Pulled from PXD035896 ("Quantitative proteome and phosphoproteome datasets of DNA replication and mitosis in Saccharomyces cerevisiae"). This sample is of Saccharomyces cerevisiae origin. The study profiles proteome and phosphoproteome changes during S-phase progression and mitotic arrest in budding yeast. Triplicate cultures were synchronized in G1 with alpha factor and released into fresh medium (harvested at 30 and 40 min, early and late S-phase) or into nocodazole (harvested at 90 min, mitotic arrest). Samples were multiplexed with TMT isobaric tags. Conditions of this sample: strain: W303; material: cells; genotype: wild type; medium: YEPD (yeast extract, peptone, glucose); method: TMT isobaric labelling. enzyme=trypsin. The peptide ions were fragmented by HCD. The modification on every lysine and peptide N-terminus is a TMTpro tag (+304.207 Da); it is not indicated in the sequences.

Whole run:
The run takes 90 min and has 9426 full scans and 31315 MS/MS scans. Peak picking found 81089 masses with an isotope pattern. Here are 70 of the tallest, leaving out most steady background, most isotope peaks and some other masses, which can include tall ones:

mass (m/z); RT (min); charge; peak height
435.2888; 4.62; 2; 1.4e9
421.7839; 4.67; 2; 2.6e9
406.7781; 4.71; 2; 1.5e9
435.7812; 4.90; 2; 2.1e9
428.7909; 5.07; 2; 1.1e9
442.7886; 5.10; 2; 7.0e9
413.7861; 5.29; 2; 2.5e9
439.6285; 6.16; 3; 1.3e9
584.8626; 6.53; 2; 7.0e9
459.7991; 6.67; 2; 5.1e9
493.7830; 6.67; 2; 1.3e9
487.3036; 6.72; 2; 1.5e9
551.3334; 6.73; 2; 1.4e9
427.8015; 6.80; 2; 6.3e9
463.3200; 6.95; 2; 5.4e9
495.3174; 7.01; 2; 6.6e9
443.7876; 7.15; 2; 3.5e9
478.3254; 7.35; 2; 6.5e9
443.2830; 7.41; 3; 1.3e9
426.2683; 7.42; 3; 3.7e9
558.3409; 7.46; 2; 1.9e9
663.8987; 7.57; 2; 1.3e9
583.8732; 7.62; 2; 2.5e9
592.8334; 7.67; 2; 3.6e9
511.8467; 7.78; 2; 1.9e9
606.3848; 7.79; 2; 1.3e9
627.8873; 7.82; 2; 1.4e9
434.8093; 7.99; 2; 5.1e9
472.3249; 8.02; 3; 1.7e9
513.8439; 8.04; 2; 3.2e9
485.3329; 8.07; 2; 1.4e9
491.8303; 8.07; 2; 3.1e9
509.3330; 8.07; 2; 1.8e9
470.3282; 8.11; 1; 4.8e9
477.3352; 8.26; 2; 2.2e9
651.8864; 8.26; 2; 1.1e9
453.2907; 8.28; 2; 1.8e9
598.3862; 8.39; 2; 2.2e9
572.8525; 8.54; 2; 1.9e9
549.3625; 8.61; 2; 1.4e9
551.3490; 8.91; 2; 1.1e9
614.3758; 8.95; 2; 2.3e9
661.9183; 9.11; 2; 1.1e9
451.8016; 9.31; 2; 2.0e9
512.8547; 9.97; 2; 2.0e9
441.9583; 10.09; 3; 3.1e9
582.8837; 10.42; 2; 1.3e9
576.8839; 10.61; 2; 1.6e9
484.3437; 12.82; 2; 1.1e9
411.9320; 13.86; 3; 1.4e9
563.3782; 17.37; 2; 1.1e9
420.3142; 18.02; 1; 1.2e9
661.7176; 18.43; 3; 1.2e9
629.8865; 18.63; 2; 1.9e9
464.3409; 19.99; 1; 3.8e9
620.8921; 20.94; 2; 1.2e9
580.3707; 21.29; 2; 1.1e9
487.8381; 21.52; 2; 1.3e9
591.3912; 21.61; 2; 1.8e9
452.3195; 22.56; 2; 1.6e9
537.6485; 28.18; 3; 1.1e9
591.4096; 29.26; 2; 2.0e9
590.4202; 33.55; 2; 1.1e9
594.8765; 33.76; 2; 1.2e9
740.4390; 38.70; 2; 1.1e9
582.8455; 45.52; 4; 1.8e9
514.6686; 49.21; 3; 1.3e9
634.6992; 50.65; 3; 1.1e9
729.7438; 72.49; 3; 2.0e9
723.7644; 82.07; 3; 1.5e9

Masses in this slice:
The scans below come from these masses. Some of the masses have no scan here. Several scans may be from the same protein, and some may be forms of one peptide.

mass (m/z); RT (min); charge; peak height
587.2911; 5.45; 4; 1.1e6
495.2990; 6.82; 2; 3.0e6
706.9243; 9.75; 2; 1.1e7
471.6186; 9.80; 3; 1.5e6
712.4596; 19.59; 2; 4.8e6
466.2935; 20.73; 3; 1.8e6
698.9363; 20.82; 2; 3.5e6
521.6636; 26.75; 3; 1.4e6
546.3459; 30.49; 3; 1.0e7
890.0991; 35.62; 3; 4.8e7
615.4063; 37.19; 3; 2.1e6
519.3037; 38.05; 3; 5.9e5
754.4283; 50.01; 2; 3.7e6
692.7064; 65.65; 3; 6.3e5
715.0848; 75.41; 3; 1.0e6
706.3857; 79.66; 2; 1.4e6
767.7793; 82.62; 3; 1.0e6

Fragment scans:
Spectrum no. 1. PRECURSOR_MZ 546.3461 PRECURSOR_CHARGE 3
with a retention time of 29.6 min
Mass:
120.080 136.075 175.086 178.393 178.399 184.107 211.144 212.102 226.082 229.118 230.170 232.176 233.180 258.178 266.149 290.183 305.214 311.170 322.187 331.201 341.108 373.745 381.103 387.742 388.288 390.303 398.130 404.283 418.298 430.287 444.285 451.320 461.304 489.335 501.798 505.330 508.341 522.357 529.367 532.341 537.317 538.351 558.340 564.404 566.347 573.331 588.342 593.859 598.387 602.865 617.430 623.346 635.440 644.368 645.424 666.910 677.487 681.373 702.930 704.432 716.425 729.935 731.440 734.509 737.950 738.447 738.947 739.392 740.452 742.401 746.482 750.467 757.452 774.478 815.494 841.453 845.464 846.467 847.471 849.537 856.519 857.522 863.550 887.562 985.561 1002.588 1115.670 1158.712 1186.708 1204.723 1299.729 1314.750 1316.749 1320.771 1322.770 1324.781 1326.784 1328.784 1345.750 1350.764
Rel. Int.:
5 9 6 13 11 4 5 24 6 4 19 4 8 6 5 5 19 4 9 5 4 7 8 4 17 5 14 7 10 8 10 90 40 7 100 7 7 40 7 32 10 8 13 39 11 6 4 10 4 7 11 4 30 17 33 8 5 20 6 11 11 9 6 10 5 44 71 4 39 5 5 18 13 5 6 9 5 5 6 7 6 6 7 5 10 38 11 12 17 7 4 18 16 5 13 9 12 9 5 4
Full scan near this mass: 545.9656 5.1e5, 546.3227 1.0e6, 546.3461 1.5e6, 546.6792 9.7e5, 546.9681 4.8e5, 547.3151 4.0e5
Sequence: REAILDLAK, probability 0.99
Source protein: LSM complex subunit LSM7 (LSM7, P53905)
Peak assignments:
305.214,tag ion
331.201,b3(2+)
387.742,b4(2+)
444.285,b5(2+)
451.320,y1
501.798,b6(2+)
505.330,y2-NH3
522.357,y2
558.340,b7(2+)
573.331,b2-NH3
593.859,b8(2+)
617.430,y3-H2O
635.440,y3
644.368,b3-NH3
746.482,a4
750.467,y4
757.452,b4-NH3
774.478,b4
863.550,y5
887.562,b5
985.561,b6-NH3
1002.588,b6
1115.670,b7
1158.712,y8-H2O
1186.708,b8

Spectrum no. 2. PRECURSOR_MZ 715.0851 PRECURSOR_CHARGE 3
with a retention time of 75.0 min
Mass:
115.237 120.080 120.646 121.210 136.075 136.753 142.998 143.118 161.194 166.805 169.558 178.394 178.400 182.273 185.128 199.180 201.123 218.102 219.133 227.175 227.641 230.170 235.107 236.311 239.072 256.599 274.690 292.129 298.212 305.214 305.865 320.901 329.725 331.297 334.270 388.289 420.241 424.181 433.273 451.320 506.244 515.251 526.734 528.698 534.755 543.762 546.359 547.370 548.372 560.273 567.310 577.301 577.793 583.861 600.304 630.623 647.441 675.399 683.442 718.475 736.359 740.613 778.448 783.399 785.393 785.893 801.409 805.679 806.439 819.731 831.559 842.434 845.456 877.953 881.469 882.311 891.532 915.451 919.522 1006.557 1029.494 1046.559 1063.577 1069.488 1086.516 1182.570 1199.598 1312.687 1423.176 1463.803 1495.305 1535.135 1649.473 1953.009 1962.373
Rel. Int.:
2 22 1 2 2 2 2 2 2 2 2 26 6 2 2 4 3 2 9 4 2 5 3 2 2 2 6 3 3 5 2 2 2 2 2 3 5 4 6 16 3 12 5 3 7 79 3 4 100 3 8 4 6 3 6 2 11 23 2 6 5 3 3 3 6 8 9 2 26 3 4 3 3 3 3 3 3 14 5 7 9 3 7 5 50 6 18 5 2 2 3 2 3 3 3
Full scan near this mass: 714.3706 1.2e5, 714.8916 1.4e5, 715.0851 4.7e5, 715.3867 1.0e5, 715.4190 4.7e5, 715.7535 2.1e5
Sequence: DFFSNNGILLAVPK, probability 0.99
Source protein: Large ribosomal subunit protein bL32m (MRPL32, P25348)
Peak assignments:
120.080,imm(F)
185.128,int LA
199.180,int IL-CO
227.175,int IL
235.107,int FS
274.690,y2(2+)
298.212,int LLA
305.214,tag ion
420.241,b1
451.320,y1
548.372,y2
567.310,b2
647.441,y3
718.475,y4
783.399,b4-H2O
801.409,b4
831.559,y5
915.451,b5
1029.494,b6
1069.488,b7-NH3
1086.516,b7
1182.570,b8-NH3
1199.598,b8
1312.687,b9

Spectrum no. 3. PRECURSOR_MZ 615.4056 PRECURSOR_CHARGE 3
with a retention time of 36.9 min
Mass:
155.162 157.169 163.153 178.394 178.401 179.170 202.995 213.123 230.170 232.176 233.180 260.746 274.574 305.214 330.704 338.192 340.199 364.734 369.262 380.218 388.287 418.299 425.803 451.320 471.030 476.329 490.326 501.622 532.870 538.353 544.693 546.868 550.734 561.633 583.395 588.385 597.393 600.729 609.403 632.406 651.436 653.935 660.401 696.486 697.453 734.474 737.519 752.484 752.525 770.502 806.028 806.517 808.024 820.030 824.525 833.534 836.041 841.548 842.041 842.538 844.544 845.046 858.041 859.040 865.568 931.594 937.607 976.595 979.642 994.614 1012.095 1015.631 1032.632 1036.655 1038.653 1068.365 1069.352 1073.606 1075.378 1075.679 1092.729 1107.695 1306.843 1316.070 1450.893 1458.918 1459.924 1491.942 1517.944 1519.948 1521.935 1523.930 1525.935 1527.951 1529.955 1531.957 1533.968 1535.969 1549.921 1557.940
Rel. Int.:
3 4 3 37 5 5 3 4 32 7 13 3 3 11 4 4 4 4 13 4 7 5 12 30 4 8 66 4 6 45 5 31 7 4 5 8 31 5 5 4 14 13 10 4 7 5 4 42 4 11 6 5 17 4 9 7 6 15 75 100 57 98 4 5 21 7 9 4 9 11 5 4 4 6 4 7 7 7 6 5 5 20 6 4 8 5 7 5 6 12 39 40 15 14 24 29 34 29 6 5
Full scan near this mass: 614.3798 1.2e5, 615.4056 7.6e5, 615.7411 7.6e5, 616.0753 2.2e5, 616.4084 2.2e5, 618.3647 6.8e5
Sequence: KLEITLSK, probability 0.99
Source protein: Protein SGT1 (SGT1, Q08446)
Peak assignments:
305.214,tag ion
369.262,b1(2+)
425.803,b2(2+)
451.320,y1
490.326,b3(2+)
538.353,y2
546.868,b4(2+)
588.385,b5-H2O(2+)
597.393,b5(2+)
609.403,precursor-H2O(3+)
651.436,y3
653.935,b6(2+)
697.453,b7(2+)
734.474,y4-H2O
737.519,b1
752.484,y4
865.568,y5
976.595,y6-H2O
979.642,b3
994.614,y6
1092.729,b4
1107.695,y7

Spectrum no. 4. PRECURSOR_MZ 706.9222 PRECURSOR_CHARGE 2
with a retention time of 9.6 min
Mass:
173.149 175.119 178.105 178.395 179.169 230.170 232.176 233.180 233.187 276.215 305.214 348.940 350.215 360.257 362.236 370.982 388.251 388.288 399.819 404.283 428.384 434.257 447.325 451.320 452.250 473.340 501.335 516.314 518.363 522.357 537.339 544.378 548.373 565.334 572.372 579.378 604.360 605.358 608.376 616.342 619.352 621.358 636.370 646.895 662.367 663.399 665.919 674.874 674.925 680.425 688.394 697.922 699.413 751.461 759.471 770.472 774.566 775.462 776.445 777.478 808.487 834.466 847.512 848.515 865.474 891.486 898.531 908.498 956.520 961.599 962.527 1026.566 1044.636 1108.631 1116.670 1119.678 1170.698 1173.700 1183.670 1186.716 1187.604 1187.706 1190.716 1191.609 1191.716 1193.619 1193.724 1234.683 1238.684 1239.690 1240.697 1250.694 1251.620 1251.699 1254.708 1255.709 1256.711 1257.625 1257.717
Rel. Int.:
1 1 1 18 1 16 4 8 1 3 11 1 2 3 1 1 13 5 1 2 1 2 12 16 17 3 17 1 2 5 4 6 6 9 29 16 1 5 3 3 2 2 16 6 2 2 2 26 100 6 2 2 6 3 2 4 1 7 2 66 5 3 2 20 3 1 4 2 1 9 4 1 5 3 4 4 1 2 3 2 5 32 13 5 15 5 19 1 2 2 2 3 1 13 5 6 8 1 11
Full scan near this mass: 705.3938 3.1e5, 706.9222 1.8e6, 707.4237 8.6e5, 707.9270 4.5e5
Sequence: M(+15.99)IAPTGAK, probability 0.99
Source protein: Enolase 2 (ENO2, P00925) (or a close relative)
Peak assignments:
305.214,tag ion
451.320,y1
452.250,b1
501.335,b2-CH4SO
522.357,y2
537.339,a2
565.334,b2
572.372,b3-CH4SO
579.378,y3
608.376,a3
636.370,b3
663.399,y4-NH3
674.925,precursor-CH4SO(2+)
680.425,y4
697.922,precursor-H2O(2+)
759.471,y5-H2O
770.472,b5-CH4SO
777.478,y5
834.466,b5
848.515,y6
891.486,b6
898.531,b7-CH4SO
961.599,y7
962.527,b7

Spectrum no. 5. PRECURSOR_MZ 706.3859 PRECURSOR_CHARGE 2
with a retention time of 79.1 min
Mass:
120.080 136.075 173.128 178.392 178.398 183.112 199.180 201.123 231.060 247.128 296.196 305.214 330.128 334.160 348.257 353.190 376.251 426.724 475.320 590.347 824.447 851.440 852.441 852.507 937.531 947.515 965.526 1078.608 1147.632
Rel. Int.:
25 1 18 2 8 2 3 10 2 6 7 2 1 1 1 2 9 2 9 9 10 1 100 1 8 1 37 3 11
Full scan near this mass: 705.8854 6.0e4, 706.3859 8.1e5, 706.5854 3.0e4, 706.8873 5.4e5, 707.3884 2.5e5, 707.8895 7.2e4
Sequence: AVDDFLISLD, probability 0.50; alternatively AVDDFLLSLD, probability 0.50
These differ only by I and L, which have the same mass.
Source protein: Enolase 2 (ENO2, P00925) (or a close relative)
Peak assignments (first sequence):
120.080,imm(F)
173.128,int IS-CO
183.112,int IS-H2O
201.123,int IS
231.060,int DD
247.128,y2
305.214,tag ion
330.128,int VDD
334.160,y3
348.257,a1
376.251,b1
475.320,b2
590.347,b3
824.447,a5
852.441,b5
937.531,a6
947.515,b6-H2O
965.526,b6
1078.608,b7
1147.632,b8-H2O

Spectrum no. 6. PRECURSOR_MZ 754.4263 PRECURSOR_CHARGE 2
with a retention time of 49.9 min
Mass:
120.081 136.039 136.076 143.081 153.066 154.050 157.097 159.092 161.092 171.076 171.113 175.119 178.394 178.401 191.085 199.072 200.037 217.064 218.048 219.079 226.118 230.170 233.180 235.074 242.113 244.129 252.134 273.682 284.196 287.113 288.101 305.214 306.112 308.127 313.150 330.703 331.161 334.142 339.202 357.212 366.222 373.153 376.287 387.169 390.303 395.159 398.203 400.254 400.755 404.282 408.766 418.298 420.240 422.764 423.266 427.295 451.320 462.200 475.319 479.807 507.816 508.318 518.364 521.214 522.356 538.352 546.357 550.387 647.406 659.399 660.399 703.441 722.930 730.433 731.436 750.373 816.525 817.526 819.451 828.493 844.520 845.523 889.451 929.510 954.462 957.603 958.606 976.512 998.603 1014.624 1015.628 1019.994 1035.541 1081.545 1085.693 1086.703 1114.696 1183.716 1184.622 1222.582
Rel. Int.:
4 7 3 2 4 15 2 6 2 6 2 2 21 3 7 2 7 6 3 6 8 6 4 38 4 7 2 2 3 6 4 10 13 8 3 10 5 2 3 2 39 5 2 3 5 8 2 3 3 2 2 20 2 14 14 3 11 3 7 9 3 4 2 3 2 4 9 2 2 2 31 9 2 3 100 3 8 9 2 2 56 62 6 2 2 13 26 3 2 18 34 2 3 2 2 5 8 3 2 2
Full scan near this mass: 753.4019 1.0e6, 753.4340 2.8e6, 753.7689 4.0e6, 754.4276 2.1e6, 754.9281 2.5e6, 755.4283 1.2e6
Sequence: LGANAILGVSM(+15.99)AA, probability 0.99
Source protein: Enolase 2 (ENO2, P00925)
Peak assignments:
143.081,y2-H2O
161.092,y2
244.129,y3-CH4SO
284.196,int ILG
288.101,int SM(+15.99)A-H2O
305.214,tag ion
306.112,int SM(+15.99)A
308.127,y3
331.161,y4-CH4SO
334.142,int VSM(+15.99)
357.212,int LGVS
390.303,a1
395.159,y4
418.298,b1
475.319,b2
518.364,a3
546.357,b3
660.399,b4
703.441,a5
731.436,b5
816.525,a6
817.526,a6 isotope
844.520,b6
957.603,b7
1014.624,b8

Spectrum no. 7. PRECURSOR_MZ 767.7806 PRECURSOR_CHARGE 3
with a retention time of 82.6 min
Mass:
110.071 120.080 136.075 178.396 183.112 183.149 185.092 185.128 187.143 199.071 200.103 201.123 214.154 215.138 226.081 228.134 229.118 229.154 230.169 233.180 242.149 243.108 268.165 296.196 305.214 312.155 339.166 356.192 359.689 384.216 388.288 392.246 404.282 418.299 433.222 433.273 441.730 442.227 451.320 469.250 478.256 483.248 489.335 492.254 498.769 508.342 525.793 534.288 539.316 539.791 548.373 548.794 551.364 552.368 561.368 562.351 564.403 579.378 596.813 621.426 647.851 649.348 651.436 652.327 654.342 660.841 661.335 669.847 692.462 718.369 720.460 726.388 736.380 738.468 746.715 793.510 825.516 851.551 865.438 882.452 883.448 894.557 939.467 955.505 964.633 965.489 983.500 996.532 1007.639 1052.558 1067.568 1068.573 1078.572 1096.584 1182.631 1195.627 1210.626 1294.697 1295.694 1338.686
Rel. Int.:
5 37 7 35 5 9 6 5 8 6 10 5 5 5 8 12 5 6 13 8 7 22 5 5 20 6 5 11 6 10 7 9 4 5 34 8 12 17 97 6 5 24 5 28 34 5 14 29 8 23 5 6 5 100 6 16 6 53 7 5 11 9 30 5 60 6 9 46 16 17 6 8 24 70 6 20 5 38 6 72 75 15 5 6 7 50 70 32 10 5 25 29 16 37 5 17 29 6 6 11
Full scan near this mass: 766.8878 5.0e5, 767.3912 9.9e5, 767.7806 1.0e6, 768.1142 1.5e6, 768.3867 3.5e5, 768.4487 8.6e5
Sequence: QSESFLAQVLTTIQK, probability 0.99
Source protein: Myosin-2 (MYO2, P19524)
Peak assignments:
120.080,imm(F)
305.214,tag ion
433.273,b1
451.320,y1
561.368,y2-H2O
562.351,y2-NH3
579.378,y2
649.348,b3
692.462,y3
718.369,b4-H2O
736.380,b4
793.510,y4
865.438,b5-H2O
883.448,b5
894.557,y5
996.532,b6
1007.639,y6
1067.568,b7
1068.573,b7 isotope
1195.627,b8
1294.697,b9
1295.694,b9 isotope

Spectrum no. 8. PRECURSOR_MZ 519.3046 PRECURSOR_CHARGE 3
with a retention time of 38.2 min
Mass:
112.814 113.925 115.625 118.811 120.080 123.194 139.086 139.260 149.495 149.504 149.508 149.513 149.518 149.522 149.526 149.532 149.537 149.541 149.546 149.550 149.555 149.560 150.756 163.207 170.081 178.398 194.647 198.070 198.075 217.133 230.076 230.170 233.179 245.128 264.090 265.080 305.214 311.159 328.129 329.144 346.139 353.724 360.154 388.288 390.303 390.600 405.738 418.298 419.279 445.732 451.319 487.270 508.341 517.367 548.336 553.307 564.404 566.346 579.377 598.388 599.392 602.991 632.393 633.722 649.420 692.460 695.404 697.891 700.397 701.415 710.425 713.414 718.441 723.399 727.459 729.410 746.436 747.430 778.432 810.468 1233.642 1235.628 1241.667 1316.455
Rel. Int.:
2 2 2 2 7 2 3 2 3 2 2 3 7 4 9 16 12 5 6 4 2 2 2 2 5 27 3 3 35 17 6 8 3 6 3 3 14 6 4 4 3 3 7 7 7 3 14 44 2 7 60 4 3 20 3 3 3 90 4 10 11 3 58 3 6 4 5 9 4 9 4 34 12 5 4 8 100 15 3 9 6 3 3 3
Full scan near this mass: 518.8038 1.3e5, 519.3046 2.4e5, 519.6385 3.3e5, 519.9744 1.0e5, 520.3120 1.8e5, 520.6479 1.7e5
Sequence: IVDNPFDK, probability 0.99
Source protein: Transcription elongation factor SPT6 (SPT6, P23615)
Peak assignments:
120.080,imm(F)
217.133,int PF-CO
230.076,int DN
245.128,int PF
305.214,tag ion
329.144,int VDN
360.154,int PFD
390.303,a1
405.738,y4(2+)
418.298,b1
451.319,y1
517.367,b2
548.336,y2-H2O
566.346,y2
632.393,b3
695.404,y3-H2O
713.414,y3
718.441,a4
729.410,b4-NH3
746.436,b4
810.468,y4

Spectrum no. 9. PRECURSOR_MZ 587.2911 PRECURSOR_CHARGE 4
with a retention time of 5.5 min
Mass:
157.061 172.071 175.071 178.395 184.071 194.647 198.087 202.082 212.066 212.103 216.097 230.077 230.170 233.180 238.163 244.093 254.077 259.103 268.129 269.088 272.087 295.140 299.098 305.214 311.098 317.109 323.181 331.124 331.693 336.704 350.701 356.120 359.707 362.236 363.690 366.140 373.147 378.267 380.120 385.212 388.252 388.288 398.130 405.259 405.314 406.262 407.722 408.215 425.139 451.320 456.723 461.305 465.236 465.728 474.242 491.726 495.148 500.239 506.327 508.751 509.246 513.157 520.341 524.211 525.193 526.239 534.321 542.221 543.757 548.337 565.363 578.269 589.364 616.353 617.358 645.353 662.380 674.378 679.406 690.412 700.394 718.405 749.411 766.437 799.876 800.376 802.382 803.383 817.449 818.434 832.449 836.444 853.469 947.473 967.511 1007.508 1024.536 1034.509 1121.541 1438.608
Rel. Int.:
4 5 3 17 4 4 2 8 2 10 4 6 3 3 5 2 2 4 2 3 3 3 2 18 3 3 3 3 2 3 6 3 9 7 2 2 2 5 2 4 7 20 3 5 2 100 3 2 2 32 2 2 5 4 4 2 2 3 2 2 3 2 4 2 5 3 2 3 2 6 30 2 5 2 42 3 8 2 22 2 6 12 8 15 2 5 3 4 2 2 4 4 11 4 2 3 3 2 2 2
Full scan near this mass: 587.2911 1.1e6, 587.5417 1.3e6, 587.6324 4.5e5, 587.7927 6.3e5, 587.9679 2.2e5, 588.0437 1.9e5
Sequence: TPNTNDSSSNGNSSNNK, probability 0.99
Source protein: SWI5-dependent HO expression protein 3 (SHE3, P38272)
Peak assignments:
157.061,int SS-H2O
172.071,int NG
175.071,int SS
184.071,int SN-H2O
198.087,int NT-H2O
202.082,int SN
212.103,int PN
216.097,int NT
230.077,int ND
259.103,int SNG
299.098,int NDS-H2O
305.214,tag ion
317.109,int NDS
331.124,int TND
331.693,y3-NH3(2+)
373.147,int SNGN
378.267,a1
406.262,b1
451.320,y1
542.221,int PNTND
548.337,y2-NH3
565.363,y2
589.364,a3
617.358,b3
662.380,y3-NH3
679.406,y3
690.412,a4
700.394,b4-H2O
718.405,b4
749.411,y4-NH3
766.437,y4
832.449,b5
836.444,y5-NH3
853.469,y5
947.473,b6
967.511,y6
1007.508,y7-NH3
1024.536,y7
1034.509,b7
1121.541,b8

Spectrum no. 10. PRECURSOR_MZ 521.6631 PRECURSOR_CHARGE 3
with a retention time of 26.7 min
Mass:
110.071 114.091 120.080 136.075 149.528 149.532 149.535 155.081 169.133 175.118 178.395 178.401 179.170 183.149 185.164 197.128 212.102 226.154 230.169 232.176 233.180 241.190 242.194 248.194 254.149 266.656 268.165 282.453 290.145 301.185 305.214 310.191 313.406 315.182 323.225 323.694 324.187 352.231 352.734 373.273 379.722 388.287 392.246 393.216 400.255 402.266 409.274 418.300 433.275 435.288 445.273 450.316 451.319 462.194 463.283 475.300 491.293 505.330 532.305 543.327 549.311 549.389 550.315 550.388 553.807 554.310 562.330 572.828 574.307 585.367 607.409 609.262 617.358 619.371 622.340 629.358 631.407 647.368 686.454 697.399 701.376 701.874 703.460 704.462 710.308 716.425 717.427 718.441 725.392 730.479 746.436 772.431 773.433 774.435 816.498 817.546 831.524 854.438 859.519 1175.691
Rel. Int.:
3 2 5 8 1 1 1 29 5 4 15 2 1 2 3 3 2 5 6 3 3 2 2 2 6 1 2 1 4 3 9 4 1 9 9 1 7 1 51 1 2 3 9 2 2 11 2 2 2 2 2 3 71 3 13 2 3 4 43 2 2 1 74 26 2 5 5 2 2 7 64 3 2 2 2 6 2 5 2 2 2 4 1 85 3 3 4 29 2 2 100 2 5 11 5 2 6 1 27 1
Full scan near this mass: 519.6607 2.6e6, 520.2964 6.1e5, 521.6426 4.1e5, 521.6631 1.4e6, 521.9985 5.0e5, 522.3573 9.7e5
Sequence: SASPVLPGVK, probability 0.99
Source protein: SWI5-dependent HO expression protein 3 (SHE3, P38272)
Peak assignments:
155.081,int PG
169.133,int PV-CO
197.128,int PV
254.149,int PGV
268.165,int LPG
305.214,tag ion
352.734,y4(2+)
392.246,b1
409.274,y5(2+)
435.288,a2
445.273,b2-H2O
451.319,y1
463.283,b2
532.305,b3-H2O
550.315,b3
550.388,y2
607.409,y3
619.371,a4
629.358,b4-H2O
647.368,b4
686.454,y4-H2O
704.462,y4
718.441,a5
746.436,b5
817.546,y5
831.524,a6
859.519,b6

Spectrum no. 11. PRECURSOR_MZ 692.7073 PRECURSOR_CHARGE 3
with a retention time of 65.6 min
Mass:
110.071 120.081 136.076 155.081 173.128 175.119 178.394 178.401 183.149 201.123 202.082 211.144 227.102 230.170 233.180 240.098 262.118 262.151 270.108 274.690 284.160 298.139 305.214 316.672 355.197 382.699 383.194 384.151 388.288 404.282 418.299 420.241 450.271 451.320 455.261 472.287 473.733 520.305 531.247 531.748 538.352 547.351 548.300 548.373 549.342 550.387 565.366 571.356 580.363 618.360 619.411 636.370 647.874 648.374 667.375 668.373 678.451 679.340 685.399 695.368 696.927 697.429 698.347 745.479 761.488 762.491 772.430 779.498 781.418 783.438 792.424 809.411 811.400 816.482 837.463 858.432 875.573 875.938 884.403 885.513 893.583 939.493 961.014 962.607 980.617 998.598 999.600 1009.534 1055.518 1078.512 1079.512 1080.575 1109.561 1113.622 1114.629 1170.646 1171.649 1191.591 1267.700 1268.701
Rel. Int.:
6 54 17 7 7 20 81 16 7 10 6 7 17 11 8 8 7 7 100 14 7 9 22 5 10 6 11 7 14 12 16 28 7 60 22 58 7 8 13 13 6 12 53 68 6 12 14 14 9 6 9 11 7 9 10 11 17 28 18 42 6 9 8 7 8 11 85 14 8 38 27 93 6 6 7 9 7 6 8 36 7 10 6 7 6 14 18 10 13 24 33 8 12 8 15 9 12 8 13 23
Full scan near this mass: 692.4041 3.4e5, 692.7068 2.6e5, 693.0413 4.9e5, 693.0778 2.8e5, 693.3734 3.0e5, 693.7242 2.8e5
Sequence: DQFNPGDLLSNVPLSR, probability 0.99
Source protein: Lysophospholipase NTE1 (NTE1, Q04958)
Peak assignments:
120.081,imm(F)
175.119,y1
262.151,y2
270.108,int PGD
305.214,tag ion
383.194,int PGDL
384.151,int NPGD
420.241,b1
455.261,y4-NH3
472.287,y4
520.305,a2
548.300,b2
571.356,y5
667.375,a3
668.373,y6-NH3
685.399,y6
695.368,b3
772.430,y7
781.418,a4
809.411,b4
885.513,y8
998.598,y9
1078.512,b7
1079.512,b7 isotope
1113.622,y10
1170.646,y11
1171.649,y11 isotope
1191.591,b8
1267.700,y12

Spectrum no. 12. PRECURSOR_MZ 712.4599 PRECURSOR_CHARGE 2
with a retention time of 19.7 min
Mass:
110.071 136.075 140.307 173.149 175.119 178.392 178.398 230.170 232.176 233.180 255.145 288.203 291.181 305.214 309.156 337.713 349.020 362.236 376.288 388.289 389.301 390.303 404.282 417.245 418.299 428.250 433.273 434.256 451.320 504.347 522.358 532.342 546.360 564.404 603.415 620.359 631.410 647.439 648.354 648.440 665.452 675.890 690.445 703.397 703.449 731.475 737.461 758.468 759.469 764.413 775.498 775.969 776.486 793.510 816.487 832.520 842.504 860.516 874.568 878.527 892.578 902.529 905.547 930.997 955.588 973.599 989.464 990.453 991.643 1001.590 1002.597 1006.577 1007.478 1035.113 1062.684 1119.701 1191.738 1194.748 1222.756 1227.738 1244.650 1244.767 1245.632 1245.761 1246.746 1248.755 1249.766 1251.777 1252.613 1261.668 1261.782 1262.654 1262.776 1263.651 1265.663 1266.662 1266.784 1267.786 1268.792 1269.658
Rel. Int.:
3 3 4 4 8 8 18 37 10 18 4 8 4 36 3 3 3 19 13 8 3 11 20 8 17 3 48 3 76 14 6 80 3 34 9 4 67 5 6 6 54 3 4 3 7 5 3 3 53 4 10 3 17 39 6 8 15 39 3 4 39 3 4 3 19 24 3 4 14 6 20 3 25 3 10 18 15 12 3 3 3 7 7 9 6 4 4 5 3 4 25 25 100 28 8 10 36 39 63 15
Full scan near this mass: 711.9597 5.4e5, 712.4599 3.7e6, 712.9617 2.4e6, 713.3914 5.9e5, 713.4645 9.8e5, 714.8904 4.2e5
Sequence: GAVVQTLK, probability 0.99
Source protein: SWI5-dependent HO expression protein 3 (SHE3, P38272)
Peak assignments:
305.214,tag ion
362.236,b1
428.250,int VVQT
433.273,b2
451.320,y1
504.347,a3
532.342,b3
564.404,y2
603.415,a4
631.410,b4
647.439,y3-H2O
665.452,y3
703.449,precursor-H2O(2+)
731.475,a5
759.469,b5
775.498,y4-H2O
776.486,y4-NH3
793.510,y4
832.520,a6
842.504,b6-H2O
860.516,b6
874.568,y5-H2O
892.578,y5
955.588,b7-H2O
973.599,b7
991.643,y6
1062.684,y7

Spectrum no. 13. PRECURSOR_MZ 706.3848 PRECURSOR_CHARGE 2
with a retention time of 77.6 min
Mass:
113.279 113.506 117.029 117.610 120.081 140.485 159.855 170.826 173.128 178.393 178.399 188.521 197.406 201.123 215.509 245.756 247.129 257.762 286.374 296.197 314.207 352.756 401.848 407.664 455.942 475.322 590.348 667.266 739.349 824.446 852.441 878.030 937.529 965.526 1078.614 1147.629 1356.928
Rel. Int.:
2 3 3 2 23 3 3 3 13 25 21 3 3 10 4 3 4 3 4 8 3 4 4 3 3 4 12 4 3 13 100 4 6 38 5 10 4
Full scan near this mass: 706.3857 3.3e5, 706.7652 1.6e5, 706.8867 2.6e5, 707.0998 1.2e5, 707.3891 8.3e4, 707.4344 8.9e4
Sequence: AVDDFLISLD, probability 0.50; alternatively AVDDFLLSLD, probability 0.50
These differ only by I and L, which have the same mass.
Source protein: Enolase 2 (ENO2, P00925) (or a close relative)
Peak assignments (first sequence):
120.081,imm(F)
173.128,int IS-CO
201.123,int IS
247.129,y2
296.197,int LIS-H2O
314.207,int LIS
475.322,b2
590.348,b3
824.446,a5
852.441,b5
937.529,a6
965.526,b6
1078.614,b7
1147.629,b8-H2O

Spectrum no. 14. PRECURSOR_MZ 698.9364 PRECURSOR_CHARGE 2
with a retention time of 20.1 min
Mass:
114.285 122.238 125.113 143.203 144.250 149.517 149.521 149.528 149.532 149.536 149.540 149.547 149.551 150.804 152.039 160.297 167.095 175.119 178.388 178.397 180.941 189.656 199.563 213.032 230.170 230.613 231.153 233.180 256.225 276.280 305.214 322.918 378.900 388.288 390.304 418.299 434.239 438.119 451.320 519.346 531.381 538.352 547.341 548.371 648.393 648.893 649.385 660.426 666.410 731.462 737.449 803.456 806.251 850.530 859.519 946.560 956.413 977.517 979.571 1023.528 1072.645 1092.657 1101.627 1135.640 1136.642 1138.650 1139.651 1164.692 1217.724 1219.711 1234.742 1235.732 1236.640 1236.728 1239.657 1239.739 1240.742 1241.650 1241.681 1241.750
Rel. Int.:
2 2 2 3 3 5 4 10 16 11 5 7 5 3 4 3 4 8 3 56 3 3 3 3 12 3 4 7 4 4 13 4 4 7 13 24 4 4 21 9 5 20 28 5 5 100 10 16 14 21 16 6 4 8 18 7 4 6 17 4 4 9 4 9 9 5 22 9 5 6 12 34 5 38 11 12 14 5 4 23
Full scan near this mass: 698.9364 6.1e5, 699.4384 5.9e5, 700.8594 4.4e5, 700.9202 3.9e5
Sequence: LELAQSK, probability 0.99
Source protein: SWI5-dependent HO expression protein 3 (SHE3, P38272)
Peak assignments:
305.214,tag ion
390.304,a1
418.299,b1
451.320,y1
519.346,a2
538.352,y2
547.341,b2
649.385,y3-NH3
660.426,b3
666.410,y3
731.462,b4
737.449,y4
850.530,y5
859.519,b5
946.560,b6
979.571,y6

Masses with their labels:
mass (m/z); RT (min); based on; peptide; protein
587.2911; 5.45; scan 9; TPNTNDSSSNGNSSNNK; SHE3
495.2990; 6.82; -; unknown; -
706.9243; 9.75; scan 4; M(+15.99)IAPTGAK; ENO2 (or a close relative)
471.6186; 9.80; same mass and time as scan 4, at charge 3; M(+15.99)IAPTGAK; ENO2 (or a close relative)
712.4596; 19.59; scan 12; GAVVQTLK; SHE3
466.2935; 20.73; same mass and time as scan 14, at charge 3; LELAQSK; SHE3
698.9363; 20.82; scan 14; LELAQSK; SHE3
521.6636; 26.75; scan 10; SASPVLPGVK; SHE3
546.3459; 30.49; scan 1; REAILDLAK; LSM7
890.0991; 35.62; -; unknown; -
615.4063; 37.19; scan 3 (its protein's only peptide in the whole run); KLEITLSK; SGT1 (rests on one peptide)
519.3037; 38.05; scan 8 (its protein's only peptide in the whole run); IVDNPFDK; SPT6 (rests on one peptide)
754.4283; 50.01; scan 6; LGANAILGVSM(+15.99)AA; ENO2
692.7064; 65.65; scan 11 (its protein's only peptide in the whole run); DQFNPGDLLSNVPLSR; NTE1 (rests on one peptide)
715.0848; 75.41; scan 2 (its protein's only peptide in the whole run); DFFSNNGILLAVPK; MRPL32 (rests on one peptide)
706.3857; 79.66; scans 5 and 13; AVDDFLISLD (I or L uncertain); ENO2 (or a close relative)
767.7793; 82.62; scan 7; QSESFLAQVLTTIQK; MYO2

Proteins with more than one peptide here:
- Scans 4, 5, 6 and 13: 3 peptides of Enolase 2 (ENO2, P00925). These scans cover residues 89-98, 106-118 and 171-178 of its 437 residues. 2 of the peptides could also come from a close relative.
- Scans 9, 10, 12 and 14: 4 peptides of SWI5-dependent HO expression protein 3 (SHE3, P38272). These scans cover residues 74-80, 283-290, 324-340 and 359-368 of its 425 residues.